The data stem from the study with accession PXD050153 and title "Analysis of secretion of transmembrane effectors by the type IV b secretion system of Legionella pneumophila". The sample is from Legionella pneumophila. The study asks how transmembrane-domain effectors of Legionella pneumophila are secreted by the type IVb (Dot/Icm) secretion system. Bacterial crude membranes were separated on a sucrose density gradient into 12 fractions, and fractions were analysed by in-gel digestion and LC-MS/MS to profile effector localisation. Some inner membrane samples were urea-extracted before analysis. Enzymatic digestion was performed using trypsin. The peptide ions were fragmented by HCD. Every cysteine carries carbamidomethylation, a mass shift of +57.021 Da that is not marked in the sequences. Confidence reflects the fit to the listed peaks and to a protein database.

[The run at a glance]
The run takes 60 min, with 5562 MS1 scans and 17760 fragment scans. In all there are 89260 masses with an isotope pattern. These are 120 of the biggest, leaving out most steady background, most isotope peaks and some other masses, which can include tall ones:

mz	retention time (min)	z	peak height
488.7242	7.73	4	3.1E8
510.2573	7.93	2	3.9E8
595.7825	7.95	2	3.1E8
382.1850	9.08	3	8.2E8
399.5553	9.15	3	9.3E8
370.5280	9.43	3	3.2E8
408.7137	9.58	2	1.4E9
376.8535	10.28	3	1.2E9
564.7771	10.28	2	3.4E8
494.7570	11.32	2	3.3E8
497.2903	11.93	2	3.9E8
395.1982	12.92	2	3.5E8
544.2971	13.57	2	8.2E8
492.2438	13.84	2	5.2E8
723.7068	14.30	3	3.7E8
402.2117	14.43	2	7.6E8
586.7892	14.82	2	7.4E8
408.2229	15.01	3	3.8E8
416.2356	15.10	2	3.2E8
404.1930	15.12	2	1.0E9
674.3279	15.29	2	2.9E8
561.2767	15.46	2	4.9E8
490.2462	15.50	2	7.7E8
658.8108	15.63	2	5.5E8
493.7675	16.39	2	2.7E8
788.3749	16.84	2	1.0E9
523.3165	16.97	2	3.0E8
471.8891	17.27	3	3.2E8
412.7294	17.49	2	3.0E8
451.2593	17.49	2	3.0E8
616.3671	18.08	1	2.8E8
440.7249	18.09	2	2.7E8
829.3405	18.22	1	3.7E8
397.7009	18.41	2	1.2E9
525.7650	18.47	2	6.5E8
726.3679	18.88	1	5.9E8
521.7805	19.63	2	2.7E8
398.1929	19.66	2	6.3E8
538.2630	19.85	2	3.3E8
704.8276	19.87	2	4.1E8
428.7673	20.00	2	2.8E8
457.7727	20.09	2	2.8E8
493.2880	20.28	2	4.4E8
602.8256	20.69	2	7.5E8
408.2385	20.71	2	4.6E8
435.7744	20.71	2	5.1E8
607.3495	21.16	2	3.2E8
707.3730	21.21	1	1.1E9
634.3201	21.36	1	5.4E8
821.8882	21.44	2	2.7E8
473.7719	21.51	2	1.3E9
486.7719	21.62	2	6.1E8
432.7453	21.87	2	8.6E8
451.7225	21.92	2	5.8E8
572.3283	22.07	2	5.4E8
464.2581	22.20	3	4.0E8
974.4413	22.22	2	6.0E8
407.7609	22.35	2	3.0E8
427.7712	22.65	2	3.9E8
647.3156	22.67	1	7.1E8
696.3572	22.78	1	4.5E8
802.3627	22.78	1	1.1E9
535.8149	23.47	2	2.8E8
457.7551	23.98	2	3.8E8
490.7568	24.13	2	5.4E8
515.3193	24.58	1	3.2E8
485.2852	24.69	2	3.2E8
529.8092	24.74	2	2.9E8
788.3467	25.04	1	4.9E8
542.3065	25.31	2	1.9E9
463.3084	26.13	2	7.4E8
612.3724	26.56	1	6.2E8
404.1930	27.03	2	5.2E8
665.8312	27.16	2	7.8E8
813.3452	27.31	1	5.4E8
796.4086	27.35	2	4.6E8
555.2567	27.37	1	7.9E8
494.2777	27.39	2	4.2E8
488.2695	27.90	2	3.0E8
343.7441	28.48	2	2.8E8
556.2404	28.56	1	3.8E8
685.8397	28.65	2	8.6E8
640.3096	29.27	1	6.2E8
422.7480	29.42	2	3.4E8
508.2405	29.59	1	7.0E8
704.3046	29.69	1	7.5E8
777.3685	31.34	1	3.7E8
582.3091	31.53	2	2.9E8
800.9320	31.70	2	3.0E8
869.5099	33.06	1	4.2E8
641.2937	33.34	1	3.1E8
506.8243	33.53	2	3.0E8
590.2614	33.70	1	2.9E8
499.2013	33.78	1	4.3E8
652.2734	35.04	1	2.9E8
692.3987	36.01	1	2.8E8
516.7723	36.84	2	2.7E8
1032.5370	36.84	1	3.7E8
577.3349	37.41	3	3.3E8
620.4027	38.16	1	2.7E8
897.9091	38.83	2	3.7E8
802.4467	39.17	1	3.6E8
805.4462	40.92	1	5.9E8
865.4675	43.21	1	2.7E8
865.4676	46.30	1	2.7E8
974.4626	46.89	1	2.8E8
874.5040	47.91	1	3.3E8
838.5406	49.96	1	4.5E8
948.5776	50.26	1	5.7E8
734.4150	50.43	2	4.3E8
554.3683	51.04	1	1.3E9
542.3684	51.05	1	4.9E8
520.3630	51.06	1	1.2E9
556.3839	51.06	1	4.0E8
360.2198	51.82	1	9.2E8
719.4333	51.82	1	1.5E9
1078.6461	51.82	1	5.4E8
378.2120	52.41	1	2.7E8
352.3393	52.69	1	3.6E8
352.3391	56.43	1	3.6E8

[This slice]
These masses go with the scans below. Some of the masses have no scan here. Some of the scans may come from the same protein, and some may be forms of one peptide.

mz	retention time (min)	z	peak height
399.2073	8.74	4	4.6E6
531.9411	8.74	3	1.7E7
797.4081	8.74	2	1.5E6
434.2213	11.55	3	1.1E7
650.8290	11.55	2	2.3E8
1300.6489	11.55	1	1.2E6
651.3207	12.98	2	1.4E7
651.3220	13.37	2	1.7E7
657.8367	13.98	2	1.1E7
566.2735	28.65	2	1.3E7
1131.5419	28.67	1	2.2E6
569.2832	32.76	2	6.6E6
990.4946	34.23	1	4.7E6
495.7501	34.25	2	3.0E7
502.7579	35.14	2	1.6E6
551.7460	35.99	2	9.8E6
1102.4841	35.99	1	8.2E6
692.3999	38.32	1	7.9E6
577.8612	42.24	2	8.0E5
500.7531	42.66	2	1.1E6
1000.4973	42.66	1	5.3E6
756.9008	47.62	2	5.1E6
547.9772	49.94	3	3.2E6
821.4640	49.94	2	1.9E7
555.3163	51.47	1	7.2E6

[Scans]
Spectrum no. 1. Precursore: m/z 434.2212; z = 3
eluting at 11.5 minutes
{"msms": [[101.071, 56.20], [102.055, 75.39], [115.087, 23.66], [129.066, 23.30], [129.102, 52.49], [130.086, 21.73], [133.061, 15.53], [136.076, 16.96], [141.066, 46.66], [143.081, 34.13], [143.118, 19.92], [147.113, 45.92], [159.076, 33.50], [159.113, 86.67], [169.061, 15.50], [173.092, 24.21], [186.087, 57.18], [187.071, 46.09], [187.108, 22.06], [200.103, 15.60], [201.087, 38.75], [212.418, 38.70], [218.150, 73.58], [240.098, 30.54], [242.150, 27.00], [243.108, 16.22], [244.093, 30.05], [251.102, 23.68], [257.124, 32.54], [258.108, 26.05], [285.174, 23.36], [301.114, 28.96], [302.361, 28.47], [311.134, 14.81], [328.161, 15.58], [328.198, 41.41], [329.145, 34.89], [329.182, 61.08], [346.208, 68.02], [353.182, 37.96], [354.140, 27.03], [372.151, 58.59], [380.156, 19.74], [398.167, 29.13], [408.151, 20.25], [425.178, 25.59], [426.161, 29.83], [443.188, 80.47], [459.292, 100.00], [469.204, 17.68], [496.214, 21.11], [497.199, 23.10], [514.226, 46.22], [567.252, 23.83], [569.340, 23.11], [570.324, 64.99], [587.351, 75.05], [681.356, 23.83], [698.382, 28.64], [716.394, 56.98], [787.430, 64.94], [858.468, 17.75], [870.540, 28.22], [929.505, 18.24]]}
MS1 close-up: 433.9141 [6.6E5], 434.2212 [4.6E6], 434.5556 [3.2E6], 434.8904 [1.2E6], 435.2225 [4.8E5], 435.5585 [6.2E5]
Peptide call: ADGQAAAEQIQAK (99%)
Protein: Protein HflC (hflC, A0A2S6FBK2)
Annotated peaks: 101.071: imm Q; 102.055: imm E; 115.087: AA-CO internal; 129.102: y1-H2O; 130.086: y1-NH3; 143.081: AA internal; 147.113: y1; 159.076: a2; 169.061: b2-H2O; 173.092: AE-CO internal; 186.087: GQ internal; 187.071: b2; 200.103: QA internal; 201.087: AE internal; 218.150: y2; 240.098: EQ-H2O internal; 242.150: QI internal; 244.093: b3; 257.124: GQA internal; 258.108: EQ internal; 301.114: DGQ internal; 311.134: AEQ-H2O internal; 328.161: GQAA internal; 328.198: y3-H2O; 329.145: AEQ internal; 329.182: y3-NH3; 346.208: y3; 354.140: b4-H2O; 372.151: b4; 425.178: b5-H2O; 426.161: b5-NH3; 443.188: b5; 459.292: y4; 496.214: b6-H2O; 497.199: b6-NH3; 514.226: b6; 567.252: b7-H2O; 570.324: y5-NH3; 587.351: y5; 698.382: y6-H2O; 716.394: y6; 787.430: y7; 858.468: y8; 929.505: y9

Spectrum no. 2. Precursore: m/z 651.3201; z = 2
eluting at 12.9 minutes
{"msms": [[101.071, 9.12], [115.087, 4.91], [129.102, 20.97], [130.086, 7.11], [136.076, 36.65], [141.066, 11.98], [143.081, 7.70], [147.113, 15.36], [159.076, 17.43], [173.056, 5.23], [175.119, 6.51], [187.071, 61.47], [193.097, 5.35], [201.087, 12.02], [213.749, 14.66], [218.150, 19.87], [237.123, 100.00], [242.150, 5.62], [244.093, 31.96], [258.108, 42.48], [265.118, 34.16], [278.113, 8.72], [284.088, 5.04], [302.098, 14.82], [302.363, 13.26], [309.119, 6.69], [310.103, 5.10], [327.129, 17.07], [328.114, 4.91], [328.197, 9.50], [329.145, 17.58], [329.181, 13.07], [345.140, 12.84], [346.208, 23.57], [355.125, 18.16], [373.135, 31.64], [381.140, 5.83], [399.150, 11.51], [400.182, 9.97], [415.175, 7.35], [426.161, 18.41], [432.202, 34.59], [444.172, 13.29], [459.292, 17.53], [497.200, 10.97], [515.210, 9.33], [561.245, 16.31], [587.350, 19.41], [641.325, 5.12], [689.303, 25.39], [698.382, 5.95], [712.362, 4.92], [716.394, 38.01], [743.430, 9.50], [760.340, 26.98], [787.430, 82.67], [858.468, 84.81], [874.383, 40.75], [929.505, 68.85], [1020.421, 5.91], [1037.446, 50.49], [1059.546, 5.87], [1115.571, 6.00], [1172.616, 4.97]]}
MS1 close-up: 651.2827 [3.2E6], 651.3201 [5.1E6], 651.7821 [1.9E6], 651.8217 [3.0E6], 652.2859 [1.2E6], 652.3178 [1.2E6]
Compared with scan 1, the neutral mass is about 0.98 Da heavier. Shared peaks include scan 1's y2, y3, y4, y5, y6, y7, y8 and y9. Moved by the same mass: scan 1's b4 to 373.135, b5 to 444.172, b6 to 515.210.
Peptide call: ADGQ(deam)AAAEQIQAK (99%)
Protein: Protein HflC (hflC, A0A2S6FBK2)
Annotated peaks: 101.071: imm Q; 115.087: AA-CO internal; 129.102: y1-H2O; 130.086: y1-NH3; 143.081: AA internal; 147.113: y1; 159.076: a2; 173.056: DG internal; 187.071: b2; 201.087: Q(deam)A internal; 218.150: y2; 242.150: QI internal; 244.093: b3; 258.108: EQ internal; 302.098: DGQ(deam) internal; 328.197: y3-H2O; 329.145: AEQ internal; 329.181: y3-NH3; 345.140: a4; 346.208: y3; 355.125: b4-H2O; 373.135: b4; 400.182: AAEQ internal; 426.161: b5-H2O; 444.172: b5; 459.292: y4; 497.200: b6-H2O; 515.210: b6; 587.350: y5; 698.382: y6-H2O; 716.394: y6; 787.430: y7; 858.468: y8; 929.505: y9; 1115.571: y11

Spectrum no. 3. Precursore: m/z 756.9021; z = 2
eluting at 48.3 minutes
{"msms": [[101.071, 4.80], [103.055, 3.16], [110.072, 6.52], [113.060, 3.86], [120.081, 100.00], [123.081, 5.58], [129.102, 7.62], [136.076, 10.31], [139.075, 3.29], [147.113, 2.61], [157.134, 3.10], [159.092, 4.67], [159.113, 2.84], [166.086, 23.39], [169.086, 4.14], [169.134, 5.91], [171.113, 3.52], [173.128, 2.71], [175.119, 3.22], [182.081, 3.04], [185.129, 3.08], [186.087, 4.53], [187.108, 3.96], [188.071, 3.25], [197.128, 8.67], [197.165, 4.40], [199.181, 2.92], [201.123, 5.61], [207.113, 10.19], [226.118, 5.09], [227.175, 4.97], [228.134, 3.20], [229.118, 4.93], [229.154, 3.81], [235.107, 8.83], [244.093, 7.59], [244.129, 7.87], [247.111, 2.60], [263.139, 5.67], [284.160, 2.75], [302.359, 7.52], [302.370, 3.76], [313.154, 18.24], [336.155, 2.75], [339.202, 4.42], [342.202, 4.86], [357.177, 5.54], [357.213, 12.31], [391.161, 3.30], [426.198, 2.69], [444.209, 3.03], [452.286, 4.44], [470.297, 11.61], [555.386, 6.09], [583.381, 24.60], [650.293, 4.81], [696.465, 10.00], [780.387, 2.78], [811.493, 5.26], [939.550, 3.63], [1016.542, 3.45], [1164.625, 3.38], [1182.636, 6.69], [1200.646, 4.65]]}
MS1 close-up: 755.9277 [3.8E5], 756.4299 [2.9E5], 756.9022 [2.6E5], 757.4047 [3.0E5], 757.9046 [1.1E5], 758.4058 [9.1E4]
Peptide call: KDILILDQSSSFF (99%)
Protein: Protein HflC (hflC, A0A2S6FBK2)
Annotated peaks: 101.071: imm Q; 120.081: imm F; 166.086: y1; 199.181: IL-CO internal; 201.123: DI-CO internal; 207.113: SF-CO internal; 226.118: b2-H2O; 227.175: IL internal; 229.118: DI internal; 235.107: SF internal; 244.093: DQ internal; 244.129: b2; 313.154: y2; 339.202: b3-H2O; 342.202: DIL internal; 357.177: LDQ internal; 357.213: b3; 444.209: LDQS internal; 452.286: b4-H2O; 470.297: b4; 555.386: a5; 583.381: b5; 696.465: b6; 811.493: b7; 939.550: b8; 1182.636: b11-H2O; 1200.646: b11

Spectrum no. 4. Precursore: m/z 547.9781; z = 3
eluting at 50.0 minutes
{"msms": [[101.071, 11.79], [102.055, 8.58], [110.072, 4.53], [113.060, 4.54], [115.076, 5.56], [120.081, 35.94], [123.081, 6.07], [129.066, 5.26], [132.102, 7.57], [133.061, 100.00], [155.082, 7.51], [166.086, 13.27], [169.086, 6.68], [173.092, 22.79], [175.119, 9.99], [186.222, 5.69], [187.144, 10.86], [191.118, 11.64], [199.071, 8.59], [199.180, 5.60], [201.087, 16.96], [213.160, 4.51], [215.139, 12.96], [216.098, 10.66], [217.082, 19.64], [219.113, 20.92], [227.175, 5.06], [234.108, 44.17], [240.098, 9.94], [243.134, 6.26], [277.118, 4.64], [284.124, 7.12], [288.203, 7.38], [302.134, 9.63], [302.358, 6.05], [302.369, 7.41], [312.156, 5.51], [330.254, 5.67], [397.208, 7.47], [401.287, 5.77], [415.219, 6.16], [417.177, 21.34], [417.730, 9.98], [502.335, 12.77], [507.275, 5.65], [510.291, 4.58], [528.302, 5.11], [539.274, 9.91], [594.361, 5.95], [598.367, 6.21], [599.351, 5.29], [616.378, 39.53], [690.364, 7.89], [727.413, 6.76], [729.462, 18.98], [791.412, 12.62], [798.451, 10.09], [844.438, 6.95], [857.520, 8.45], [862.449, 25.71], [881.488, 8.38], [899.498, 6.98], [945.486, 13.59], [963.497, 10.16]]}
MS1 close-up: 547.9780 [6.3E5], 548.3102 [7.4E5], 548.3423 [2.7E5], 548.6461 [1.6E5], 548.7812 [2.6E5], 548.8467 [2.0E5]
Peptide call: AETLLEQQLNTLLR (99%)
Protein: Protein HflC (hflC, A0A2S6FBK2)
Annotated peaks: 101.071: imm Q; 102.055: imm E; 173.092: a2; 175.119: y1; 201.087: b2; 284.124: b3-H2O; 288.203: y2; 302.134: b3; 397.208: b4-H2O; 401.287: y3; 415.219: b4; 502.335: y4; 510.291: b5-H2O; 528.302: b5; 598.367: y5-H2O; 599.351: y5-NH3; 616.378: y5; 729.462: y6; 857.520: y7

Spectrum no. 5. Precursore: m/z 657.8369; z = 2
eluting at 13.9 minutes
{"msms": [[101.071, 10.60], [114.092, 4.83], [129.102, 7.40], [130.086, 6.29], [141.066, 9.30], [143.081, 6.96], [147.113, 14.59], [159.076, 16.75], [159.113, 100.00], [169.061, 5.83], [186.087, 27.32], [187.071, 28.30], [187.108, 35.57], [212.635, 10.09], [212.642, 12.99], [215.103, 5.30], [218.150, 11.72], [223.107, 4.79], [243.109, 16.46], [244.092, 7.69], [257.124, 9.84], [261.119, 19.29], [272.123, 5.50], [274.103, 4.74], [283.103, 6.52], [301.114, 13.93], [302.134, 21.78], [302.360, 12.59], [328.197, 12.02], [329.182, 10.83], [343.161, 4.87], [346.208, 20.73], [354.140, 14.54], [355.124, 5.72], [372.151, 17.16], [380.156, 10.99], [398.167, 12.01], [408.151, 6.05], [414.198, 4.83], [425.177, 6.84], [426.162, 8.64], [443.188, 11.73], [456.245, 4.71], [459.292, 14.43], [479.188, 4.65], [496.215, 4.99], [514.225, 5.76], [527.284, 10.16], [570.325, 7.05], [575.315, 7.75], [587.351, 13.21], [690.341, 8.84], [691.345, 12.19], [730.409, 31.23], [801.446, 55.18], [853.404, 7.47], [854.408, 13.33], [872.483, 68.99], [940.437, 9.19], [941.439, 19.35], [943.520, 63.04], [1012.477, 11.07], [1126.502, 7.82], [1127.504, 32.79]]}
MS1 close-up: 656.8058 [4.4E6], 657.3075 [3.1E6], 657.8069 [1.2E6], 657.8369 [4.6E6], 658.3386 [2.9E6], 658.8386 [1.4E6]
Against scan 1, this peptide measures about 14.02 Da heavier. The peaks in common include scan 1's b4, b5, b6, y1, y2, y3, y4 and y5. Moved by the same mass: scan 1's y6 to 730.409, y7 to 801.446, y8 to 872.483, y9 to 943.520.
Peptide call: ADGQAAAE(me)QIQAK (90%)
Protein: Protein HflC (hflC, A0A2S6FBK2)
Annotated peaks: 101.071: imm Q; 129.102: y1-H2O; 130.086: y1-NH3; 143.081: AA internal; 147.113: y1; 159.076: a2; 169.061: b2-H2O; 186.087: GQ internal; 187.071: b2; 187.108: AE(me)-CO internal; 215.103: AE(me) internal; 218.150: y2; 244.092: b3; 257.124: GQA internal; 272.123: E(me)Q internal; 301.114: DGQ internal; 328.197: y3-H2O; 329.182: y3-NH3; 343.161: AE(me)Q internal; 346.208: y3; 354.140: b4-H2O; 355.124: b4-NH3; 372.151: b4; 414.198: AAE(me)Q internal; 425.177: b5-H2O; 426.162: b5-NH3; 443.188: b5; 456.245: AE(me)QI internal; 459.292: y4; 496.215: b6-H2O; 514.225: b6; 527.284: y10-H2O²⁺; 570.325: y5-NH3; 587.351: y5; 730.409: y6; 801.446: y7; 872.483: y8; 943.520: y9

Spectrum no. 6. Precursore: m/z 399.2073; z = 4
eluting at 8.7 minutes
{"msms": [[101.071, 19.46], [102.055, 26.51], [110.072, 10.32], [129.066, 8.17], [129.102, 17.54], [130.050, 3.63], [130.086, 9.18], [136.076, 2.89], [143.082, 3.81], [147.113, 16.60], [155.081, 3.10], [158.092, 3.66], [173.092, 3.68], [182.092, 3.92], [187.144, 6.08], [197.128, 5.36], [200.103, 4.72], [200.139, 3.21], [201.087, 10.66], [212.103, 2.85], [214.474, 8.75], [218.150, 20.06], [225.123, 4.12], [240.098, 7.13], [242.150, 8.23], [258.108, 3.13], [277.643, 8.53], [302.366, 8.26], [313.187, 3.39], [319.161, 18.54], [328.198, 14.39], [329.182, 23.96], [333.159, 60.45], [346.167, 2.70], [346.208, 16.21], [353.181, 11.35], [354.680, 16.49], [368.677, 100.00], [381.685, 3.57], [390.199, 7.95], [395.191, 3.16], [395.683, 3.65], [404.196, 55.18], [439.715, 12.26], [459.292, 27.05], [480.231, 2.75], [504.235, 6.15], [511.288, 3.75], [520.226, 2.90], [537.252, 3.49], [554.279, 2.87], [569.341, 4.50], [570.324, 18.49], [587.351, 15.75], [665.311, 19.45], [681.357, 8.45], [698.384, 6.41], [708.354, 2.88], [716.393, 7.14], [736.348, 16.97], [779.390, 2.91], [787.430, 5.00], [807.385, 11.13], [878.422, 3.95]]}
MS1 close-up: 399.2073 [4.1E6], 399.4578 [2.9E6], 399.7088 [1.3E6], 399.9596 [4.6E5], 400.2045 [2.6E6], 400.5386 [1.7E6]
Against scan 1, this peptide measures about 293.16 Da heavier. Recurring here: that scan's y1, y2, y3, y4, y5, y6 and y7. Shifted by that mass: that scan's b2 to 480.231 (b4 here), b3 to 537.252 (b5 here), b4 to 665.311 (b6 here), b5 to 736.348 (b7 here), b6 to 807.385 (b8 here).
Peptide call: HRADGQAAAEQIQAK (99%)
Protein: Protein HflC (hflC, A0A2S6FBK2)
Annotated peaks: 101.071: imm Q; 102.055: imm E; 110.072: imm H; 129.102: y1-H2O; 130.086: y1-NH3; 143.082: AA internal; 147.113: y1; 173.092: AE-CO internal; 200.103: QA internal; 200.139: y2-H2O; 201.087: AE internal; 218.150: y2; 240.098: EQ-H2O internal; 242.150: QI internal; 258.108: EQ internal; 313.187: IQA internal; 328.198: y3-H2O; 329.182: y3-NH3; 333.159: b6²⁺; 346.208: y3; 368.677: b7²⁺; 395.191: b8-H2O²⁺; 395.683: b8-NH3²⁺; 404.196: b8²⁺; 439.715: b9²⁺; 459.292: y4; 480.231: b4; 504.235: b10²⁺; 520.226: b5-NH3; 537.252: b5; 570.324: y5-NH3; 587.351: y5; 665.311: b6; 698.384: y6-H2O; 708.354: a7; 716.393: y6; 736.348: b7; 779.390: a8; 787.430: y7; 807.385: b8; 878.422: b9

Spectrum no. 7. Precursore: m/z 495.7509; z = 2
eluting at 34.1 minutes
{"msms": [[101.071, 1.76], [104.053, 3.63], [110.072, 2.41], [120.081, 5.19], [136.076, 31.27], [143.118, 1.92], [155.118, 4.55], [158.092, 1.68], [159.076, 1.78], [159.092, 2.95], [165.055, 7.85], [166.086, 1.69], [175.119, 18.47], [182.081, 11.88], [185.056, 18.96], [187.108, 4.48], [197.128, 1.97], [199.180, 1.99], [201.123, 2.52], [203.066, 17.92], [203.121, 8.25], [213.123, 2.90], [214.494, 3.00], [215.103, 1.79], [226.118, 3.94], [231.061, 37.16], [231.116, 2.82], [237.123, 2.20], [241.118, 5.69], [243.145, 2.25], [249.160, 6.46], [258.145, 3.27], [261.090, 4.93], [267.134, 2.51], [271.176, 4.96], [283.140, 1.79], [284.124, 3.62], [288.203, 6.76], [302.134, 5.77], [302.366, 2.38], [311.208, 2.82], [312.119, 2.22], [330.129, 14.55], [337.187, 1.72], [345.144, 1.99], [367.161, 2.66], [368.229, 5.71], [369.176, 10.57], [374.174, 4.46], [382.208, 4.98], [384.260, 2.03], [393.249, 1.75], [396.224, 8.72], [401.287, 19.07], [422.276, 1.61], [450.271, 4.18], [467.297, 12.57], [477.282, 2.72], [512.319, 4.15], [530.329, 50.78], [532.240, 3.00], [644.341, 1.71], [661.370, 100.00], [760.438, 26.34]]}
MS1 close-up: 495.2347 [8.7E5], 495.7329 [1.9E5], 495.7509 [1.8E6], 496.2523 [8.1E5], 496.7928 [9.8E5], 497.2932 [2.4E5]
Peptide call: DDVMEILR (99%)
Protein: Protein HflC (hflC, A0A2S6FBK2)
Annotated peaks: 104.053: imm M; 158.092: y1-NH3; 175.119: y1; 187.108: DV-CO internal; 203.066: a2; 203.121: VM-CO internal; 215.103: DV internal; 231.061: b2; 231.116: VM internal; 261.090: ME internal; 271.176: y2-NH3; 288.203: y2; 302.134: a3; 312.119: b3-H2O; 330.129: b3; 374.174: MEI internal; 384.260: y3-NH3; 401.287: y3; 512.319: y4-H2O; 530.329: y4; 644.341: y5-NH3; 661.370: y5; 760.438: y6

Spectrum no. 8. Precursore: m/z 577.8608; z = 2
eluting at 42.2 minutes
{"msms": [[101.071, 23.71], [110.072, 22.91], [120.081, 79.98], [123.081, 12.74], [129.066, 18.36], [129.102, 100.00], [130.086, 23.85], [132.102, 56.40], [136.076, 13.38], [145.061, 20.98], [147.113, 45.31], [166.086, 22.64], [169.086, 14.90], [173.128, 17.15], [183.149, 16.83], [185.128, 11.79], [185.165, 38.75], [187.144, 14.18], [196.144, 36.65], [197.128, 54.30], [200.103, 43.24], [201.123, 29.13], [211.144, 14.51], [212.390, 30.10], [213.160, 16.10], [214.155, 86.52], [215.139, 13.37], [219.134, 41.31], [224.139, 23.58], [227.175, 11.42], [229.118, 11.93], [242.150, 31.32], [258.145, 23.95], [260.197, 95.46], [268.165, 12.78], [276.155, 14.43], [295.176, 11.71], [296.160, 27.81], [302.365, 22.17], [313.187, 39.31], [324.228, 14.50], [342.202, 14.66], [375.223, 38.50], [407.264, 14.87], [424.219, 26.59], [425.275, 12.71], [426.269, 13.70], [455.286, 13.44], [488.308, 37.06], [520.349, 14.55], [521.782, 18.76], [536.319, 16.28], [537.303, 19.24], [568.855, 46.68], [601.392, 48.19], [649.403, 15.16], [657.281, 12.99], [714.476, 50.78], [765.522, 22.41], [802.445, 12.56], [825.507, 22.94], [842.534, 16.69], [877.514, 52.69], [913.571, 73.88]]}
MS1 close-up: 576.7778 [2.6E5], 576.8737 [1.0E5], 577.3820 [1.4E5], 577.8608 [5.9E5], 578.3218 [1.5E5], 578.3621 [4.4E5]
Peptide call: QIAQLLIDLK (99%)
Protein: Dot/Icm T4SS effector RavI (ravI, A0AAN5T140)
Annotated peaks: 101.071: a1; 129.102: y1-H2O; 130.086: y1-NH3; 147.113: y1; 185.128: IA internal; 200.103: AQ internal; 201.123: ID-CO internal; 214.155: a2; 224.139: b2-H2O; 227.175: LL internal; 229.118: ID internal; 242.150: b2; 260.197: y2; 295.176: b3-H2O; 296.160: b3-NH3; 313.187: b3; 342.202: LID internal; 375.223: y3; 424.219: b4-NH3; 426.269: IAQL internal; 455.286: LLID internal; 488.308: y4; 536.319: b5-H2O; 537.303: b5-NH3; 568.855: p-H2O²⁺; 601.392: y5; 649.403: b6-H2O; 714.476: y6; 825.507: y7-NH3; 842.534: y7; 877.514: b8-H2O; 913.571: y8

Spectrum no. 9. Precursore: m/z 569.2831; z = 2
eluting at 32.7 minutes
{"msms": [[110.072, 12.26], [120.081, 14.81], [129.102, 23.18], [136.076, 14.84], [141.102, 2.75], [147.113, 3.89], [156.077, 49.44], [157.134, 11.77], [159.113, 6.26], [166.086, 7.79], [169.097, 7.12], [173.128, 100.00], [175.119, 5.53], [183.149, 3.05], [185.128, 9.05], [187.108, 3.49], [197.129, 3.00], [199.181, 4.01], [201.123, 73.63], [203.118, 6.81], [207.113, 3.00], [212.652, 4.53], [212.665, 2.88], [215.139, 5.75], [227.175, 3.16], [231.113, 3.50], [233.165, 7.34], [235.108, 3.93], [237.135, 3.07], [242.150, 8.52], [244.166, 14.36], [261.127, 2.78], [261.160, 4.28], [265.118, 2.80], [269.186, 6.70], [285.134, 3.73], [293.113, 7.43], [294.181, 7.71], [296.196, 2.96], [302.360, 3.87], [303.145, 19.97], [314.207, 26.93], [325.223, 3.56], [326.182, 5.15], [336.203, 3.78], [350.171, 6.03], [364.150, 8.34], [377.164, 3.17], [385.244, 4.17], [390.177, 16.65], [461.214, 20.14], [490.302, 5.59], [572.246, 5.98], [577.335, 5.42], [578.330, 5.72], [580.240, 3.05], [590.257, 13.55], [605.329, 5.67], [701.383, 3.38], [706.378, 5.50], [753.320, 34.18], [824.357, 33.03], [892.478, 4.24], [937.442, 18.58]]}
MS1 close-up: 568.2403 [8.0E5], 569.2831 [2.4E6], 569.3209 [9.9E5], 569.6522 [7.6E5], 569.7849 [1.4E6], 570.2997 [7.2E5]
Peptide call: SLLAYEASFH (99%)
Protein: Protein HflC (hflC, A0A2S6FBK2)
Annotated peaks: 110.072: imm H; 120.081: imm F; 136.076: imm Y; 156.077: y1; 157.134: LA-CO internal; 173.128: a2; 185.128: LA internal; 199.181: LL-CO internal; 201.123: b2; 207.113: AY-CO internal; 227.175: LL internal; 235.108: AY internal; 265.118: YE-CO internal; 285.134: y2-H2O; 293.113: YE internal; 296.196: b3-H2O; 303.145: y2; 314.207: b3; 364.150: AYE internal; 377.164: y6²⁺; 385.244: b4; 390.177: y3; 461.214: y4; 572.246: y5-H2O; 590.257: y5; 753.320: y6; 824.357: y7; 937.442: y8

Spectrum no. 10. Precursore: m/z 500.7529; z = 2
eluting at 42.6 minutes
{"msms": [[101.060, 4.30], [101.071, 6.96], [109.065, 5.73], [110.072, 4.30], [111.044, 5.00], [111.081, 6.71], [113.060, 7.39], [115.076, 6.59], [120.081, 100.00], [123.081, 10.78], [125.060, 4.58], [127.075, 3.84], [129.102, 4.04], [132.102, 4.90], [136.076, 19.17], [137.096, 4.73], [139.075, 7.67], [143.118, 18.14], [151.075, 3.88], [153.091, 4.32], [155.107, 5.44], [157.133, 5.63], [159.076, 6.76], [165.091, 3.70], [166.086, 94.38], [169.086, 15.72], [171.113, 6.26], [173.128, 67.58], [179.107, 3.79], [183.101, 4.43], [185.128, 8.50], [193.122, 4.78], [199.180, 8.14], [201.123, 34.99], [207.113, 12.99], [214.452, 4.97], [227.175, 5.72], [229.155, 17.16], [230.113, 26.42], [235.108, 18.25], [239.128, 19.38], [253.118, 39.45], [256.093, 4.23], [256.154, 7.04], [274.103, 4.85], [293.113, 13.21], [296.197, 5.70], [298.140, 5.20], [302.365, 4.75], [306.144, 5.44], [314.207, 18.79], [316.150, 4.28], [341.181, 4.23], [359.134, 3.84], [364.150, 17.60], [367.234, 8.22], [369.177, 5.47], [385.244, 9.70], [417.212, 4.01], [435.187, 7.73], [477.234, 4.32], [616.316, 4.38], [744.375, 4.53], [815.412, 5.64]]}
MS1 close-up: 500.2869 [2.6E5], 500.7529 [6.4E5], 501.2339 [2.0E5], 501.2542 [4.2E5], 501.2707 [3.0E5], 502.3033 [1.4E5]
Compared with scan 9, the neutral mass is about 137.06 Da lighter. Recurring here: that scan's b2, b3 and b4. Shifted by that mass: that scan's y2 to 166.086 (y1 here), y3 to 253.118 (y2 here).
Peptide call: SLLAYEASF (99%)
Protein: Protein HflC (hflC, A0A2S6FBK2)
Annotated peaks: 120.081: imm F; 136.076: imm Y; 157.133: LA-CO internal; 159.076: AS internal; 166.086: y1; 173.128: a2; 185.128: LA internal; 199.180: LL-CO internal; 201.123: b2; 227.175: LL internal; 235.108: y2-H2O; 253.118: y2; 293.113: YE internal; 296.197: b3-H2O; 306.144: y3-H2O; 314.207: b3; 364.150: AYE internal; 367.234: b4-H2O; 385.244: b4; 435.187: y4-H2O; 477.234: LAYE internal

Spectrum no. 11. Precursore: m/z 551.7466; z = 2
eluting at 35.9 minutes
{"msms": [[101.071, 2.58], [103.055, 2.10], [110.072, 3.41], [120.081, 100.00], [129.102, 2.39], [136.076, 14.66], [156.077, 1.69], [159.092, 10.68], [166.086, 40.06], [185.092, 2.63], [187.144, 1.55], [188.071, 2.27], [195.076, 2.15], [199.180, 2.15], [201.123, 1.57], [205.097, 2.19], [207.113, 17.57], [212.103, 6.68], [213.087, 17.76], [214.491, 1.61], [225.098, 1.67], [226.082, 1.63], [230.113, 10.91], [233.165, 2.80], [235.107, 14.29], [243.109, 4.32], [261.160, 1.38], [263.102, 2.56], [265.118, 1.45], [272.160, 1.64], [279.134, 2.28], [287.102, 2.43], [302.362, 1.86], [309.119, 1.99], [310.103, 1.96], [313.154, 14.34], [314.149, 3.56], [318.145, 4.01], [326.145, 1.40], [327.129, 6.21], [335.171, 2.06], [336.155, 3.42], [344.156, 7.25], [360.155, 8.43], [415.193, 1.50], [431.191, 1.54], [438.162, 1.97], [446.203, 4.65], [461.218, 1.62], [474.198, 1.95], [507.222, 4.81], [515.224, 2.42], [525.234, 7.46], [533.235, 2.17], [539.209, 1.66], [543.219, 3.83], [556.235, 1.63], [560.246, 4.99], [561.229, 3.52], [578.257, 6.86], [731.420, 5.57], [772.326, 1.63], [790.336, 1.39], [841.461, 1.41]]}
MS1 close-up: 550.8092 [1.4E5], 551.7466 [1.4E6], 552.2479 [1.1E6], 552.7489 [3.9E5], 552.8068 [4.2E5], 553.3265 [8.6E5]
Peptide call: AYTQNPDFF (99%)
Protein: Protein HflC (hflC, A0A2S6FBK2)
Annotated peaks: 101.071: imm Q; 120.081: imm F; 136.076: imm Y; 166.086: y1; 185.092: PD-CO internal; 207.113: a2; 212.103: NP internal; 213.087: PD internal; 230.113: TQ internal; 235.107: b2; 243.109: QN internal; 263.102: DF internal; 265.118: YT internal; 313.154: y2; 318.145: b3-H2O; 326.145: TQN-H2O internal; 327.129: NPD internal; 336.155: b3; 344.156: TQN internal; 360.155: PDF internal; 446.203: b4-H2O; 474.198: NPDF internal; 507.222: y4-H2O; 525.234: y4; 560.246: b5-H2O; 561.229: b5-NH3; 578.257: b5; 772.326: b7-H2O; 790.336: b7

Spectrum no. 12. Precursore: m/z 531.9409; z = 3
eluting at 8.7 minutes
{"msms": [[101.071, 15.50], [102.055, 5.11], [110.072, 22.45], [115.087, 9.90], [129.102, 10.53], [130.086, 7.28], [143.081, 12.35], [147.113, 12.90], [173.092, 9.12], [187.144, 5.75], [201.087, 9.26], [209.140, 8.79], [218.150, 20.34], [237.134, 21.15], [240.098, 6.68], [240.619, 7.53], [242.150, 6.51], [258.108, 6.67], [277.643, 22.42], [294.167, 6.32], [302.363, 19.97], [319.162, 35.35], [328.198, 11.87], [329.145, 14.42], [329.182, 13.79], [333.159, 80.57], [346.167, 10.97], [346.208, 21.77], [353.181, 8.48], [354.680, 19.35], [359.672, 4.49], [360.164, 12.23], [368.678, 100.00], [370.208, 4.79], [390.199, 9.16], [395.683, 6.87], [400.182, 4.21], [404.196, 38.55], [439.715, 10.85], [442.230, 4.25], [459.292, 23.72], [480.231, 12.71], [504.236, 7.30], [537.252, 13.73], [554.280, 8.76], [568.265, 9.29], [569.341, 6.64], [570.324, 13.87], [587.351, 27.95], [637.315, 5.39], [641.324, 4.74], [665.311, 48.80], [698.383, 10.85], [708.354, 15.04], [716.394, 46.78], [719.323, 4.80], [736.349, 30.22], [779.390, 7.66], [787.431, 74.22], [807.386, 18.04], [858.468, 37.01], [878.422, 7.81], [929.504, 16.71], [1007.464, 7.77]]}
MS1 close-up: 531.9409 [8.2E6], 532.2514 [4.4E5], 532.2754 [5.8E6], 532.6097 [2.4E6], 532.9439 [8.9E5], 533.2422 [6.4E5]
The same neutral mass as scan 6, at another charge and at about the same time. Recurring here: that scan's b10²⁺, y1, y2, y3, y4, y5, y6 and y7.
Peptide call: HRADGQAAAEQIQAK (99%)
Protein: Protein HflC (hflC, A0A2S6FBK2)
Annotated peaks: 101.071: imm Q; 102.055: imm E; 110.072: imm H; 115.087: AA-CO internal; 129.102: y1-H2O; 130.086: y1-NH3; 143.081: AA internal; 147.113: y1; 173.092: AE-CO internal; 201.087: AE internal; 218.150: y2; 240.098: EQ-H2O internal; 240.619: b4²⁺; 242.150: QI internal; 258.108: EQ internal; 294.167: b2; 328.198: y3-H2O; 329.145: AEQ internal; 329.182: y3-NH3; 333.159: b6²⁺; 346.208: y3; 359.672: b7-H2O²⁺; 360.164: b7-NH3²⁺; 368.678: b7²⁺; 370.208: QIQ internal; 395.683: b8-NH3²⁺; 400.182: AAEQ internal; 404.196: b8²⁺; 439.715: b9²⁺; 442.230: AEQI internal; 459.292: y4; 480.231: b4; 504.236: b10²⁺; 537.252: b5; 568.265: b11²⁺; 570.324: y5-NH3; 587.351: y5; 637.315: a6; 665.311: b6; 698.383: y6-H2O; 708.354: a7; 716.394: y6; 719.323: b7-NH3; 736.349: b7; 779.390: a8; 787.431: y7; 807.386: b8; 858.468: y8; 878.422: b9; 929.504: y9; 1007.464: b10

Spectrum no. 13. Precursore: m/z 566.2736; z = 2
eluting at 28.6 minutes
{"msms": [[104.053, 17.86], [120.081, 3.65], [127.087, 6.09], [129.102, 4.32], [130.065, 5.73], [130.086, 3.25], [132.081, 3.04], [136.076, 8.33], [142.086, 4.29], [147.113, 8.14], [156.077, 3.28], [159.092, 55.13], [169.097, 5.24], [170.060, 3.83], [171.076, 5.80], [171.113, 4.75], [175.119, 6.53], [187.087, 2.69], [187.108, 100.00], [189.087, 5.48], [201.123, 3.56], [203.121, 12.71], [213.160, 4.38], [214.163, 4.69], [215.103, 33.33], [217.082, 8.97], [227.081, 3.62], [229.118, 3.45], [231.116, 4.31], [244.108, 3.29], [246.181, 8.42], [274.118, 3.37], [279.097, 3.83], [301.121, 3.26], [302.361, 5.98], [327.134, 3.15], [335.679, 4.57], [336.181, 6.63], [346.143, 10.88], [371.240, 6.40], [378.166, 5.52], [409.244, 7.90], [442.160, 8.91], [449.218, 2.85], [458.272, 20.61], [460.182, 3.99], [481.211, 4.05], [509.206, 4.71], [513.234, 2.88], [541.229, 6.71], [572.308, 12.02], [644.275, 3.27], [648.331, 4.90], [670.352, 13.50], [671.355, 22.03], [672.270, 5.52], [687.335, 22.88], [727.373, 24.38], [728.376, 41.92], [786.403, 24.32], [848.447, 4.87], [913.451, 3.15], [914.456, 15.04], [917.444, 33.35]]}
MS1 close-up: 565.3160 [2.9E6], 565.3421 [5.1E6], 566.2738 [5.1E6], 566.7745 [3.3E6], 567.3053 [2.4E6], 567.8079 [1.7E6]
Peptide call: DVMVDYYVK (99%)
Protein: Protein HflC (hflC, A0A2S6FBK2)
Annotated peaks: 104.053: imm M; 129.102: y1-H2O; 130.086: y1-NH3; 136.076: imm Y; 147.113: y1; 187.108: a2; 203.121: VM-CO internal; 215.103: b2; 231.116: VM internal; 246.181: y2; 279.097: DY internal; 327.134: YY internal; 346.143: b3; 378.166: VDY internal; 409.244: y3; 442.160: DYY internal; 509.206: MVDY internal; 541.229: VDYY internal; 572.308: y4; 687.335: y5; 786.403: y6; 917.444: y7

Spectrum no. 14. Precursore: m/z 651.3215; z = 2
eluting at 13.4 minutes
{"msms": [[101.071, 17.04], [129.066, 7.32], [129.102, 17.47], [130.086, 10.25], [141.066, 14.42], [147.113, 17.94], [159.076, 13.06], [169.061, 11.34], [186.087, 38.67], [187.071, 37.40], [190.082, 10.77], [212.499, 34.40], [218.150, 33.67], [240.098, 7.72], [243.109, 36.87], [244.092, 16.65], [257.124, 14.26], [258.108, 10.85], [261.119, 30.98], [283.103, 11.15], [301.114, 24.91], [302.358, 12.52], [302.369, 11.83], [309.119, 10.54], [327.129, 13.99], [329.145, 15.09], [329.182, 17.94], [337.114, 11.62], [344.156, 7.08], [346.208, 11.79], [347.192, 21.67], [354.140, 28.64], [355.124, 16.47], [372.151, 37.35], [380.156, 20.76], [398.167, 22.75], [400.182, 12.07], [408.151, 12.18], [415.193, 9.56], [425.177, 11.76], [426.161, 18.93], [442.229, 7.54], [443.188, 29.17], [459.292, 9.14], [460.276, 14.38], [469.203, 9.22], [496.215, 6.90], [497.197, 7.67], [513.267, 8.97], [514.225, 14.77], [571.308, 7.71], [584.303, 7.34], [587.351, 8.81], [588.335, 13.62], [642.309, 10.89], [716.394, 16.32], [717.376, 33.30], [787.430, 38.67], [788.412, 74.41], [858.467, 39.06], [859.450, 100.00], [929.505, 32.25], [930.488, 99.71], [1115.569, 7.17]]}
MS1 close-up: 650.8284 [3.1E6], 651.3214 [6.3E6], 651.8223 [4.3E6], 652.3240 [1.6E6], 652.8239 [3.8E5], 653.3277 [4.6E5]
Same precursor as scan 2. A modification may sit on another residue here, which would move the fragments between the two sites. The peaks in common include that scan's b2, b3, y1, y2 and y11.
Peptide call: ADGQAAAEQIQ(deam)AK (85%); or ADGQAAAEQ(deam)IQAK (10%)
Too few site-determining ions to place the modification firmly.
Protein: Protein HflC (hflC, A0A2S6FBK2)
Annotated peaks for the first candidate: 101.071: imm Q; 129.102: y1-H2O; 130.086: y1-NH3; 147.113: y1; 159.076: a2; 169.061: b2-H2O; 186.087: GQ internal; 187.071: b2; 218.150: y2; 240.098: EQ-H2O internal; 244.092: b3; 257.124: GQA internal; 258.108: EQ internal; 301.114: DGQ internal; 329.145: AEQ internal; 329.182: y3-H2O; 344.156: a4; 347.192: y3; 354.140: b4-H2O; 355.124: b4-NH3; 372.151: b4; 400.182: AAEQ internal; 415.193: a5; 425.177: b5-H2O; 426.161: b5-NH3; 442.229: AEQI internal; 443.188: b5; 460.276: y4; 496.215: b6-H2O; 497.197: b6-NH3; 514.225: b6; 571.308: y5-NH3; 588.335: y5; 642.309: p-H2O²⁺; 717.376: y6; 788.412: y7; 859.450: y8; 930.488: y9; 1115.569: y11

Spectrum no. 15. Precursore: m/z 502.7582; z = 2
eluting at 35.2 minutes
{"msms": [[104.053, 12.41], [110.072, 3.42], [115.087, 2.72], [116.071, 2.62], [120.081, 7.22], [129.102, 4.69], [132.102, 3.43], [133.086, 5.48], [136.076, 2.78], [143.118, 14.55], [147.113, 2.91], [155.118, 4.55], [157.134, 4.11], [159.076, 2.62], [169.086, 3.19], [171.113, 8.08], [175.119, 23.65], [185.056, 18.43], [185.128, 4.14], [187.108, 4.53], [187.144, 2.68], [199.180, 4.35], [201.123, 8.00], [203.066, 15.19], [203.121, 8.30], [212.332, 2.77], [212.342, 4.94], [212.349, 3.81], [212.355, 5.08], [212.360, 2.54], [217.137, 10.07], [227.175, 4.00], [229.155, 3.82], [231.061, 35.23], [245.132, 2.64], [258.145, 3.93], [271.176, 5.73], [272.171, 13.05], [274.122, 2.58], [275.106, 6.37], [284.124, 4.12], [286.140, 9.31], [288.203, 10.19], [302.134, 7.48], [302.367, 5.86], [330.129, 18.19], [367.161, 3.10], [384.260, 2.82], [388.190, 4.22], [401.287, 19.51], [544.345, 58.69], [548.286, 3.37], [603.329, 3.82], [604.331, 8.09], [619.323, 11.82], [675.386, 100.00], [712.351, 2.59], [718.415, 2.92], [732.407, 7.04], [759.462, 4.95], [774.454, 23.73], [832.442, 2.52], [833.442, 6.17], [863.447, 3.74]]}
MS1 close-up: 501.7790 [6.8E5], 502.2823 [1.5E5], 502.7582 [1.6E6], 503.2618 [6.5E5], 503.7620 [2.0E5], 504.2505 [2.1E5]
Compared with scan 7, this peptide measures about 14.01 Da heavier. Recurring here: scan 7's b2, b3, y1, y2 and y3. Moved by the same mass: scan 7's y4 to 544.345, y5 to 675.386, y6 to 774.454.
Peptide call: DDVME(me)ILR (90%)
Protein: Protein HflC (hflC, A0A2S6FBK2)
Annotated peaks: 104.053: imm M; 175.119: y1; 199.180: IL-CO internal; 203.066: a2; 227.175: IL internal; 231.061: b2; 271.176: y2-NH3; 275.106: ME(me) internal; 288.203: y2; 302.134: a3; 330.129: b3; 384.260: y3-NH3; 388.190: ME(me)I internal; 401.287: y3; 544.345: y4; 675.386: y5; 774.454: y6

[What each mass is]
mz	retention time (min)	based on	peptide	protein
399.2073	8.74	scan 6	HRADGQAAAEQIQAK	hflC
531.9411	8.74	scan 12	HRADGQAAAEQIQAK	hflC
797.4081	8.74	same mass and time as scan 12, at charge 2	HRADGQAAAEQIQAK	hflC
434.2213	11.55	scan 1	ADGQAAAEQIQAK	hflC
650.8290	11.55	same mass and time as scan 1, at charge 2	ADGQAAAEQIQAK	hflC
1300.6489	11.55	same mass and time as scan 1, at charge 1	ADGQAAAEQIQAK	hflC
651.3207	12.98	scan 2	ADGQ(deam)AAAEQIQAK	hflC
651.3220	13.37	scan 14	ADGQAAAEQIQ(deam)AK (site uncertain)	hflC
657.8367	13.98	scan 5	ADGQAAAE(me)QIQAK	hflC
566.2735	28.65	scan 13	DVMVDYYVK	hflC
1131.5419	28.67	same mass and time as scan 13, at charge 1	DVMVDYYVK	hflC
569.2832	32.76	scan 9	SLLAYEASFH	hflC
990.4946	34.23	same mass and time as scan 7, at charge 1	DDVMEILR	hflC
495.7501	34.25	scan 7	DDVMEILR	hflC
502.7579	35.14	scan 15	DDVME(me)ILR	hflC
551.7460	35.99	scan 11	AYTQNPDFF	hflC
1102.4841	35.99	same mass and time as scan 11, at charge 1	AYTQNPDFF	hflC
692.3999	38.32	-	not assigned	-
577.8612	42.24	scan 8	QIAQLLIDLK	ravI
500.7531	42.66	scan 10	SLLAYEASF	hflC
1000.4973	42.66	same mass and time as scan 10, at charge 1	SLLAYEASF	hflC
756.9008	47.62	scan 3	KDILILDQSSSFF	hflC
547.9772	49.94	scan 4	AETLLEQQLNTLLR	hflC
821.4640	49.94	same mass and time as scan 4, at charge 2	AETLLEQQLNTLLR	hflC
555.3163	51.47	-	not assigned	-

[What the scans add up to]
- Scans 1, 2, 3, 4, 5, 6, 7, 9, 10, 11, 12, 13, 14 and 15: 9 peptides of Protein HflC (hflC, A0A2S6FBK2). These scans cover residues 92-100, 120-133, 150-157, 204-218, 252-260, 265-274 and 277-289 of its 306 residues.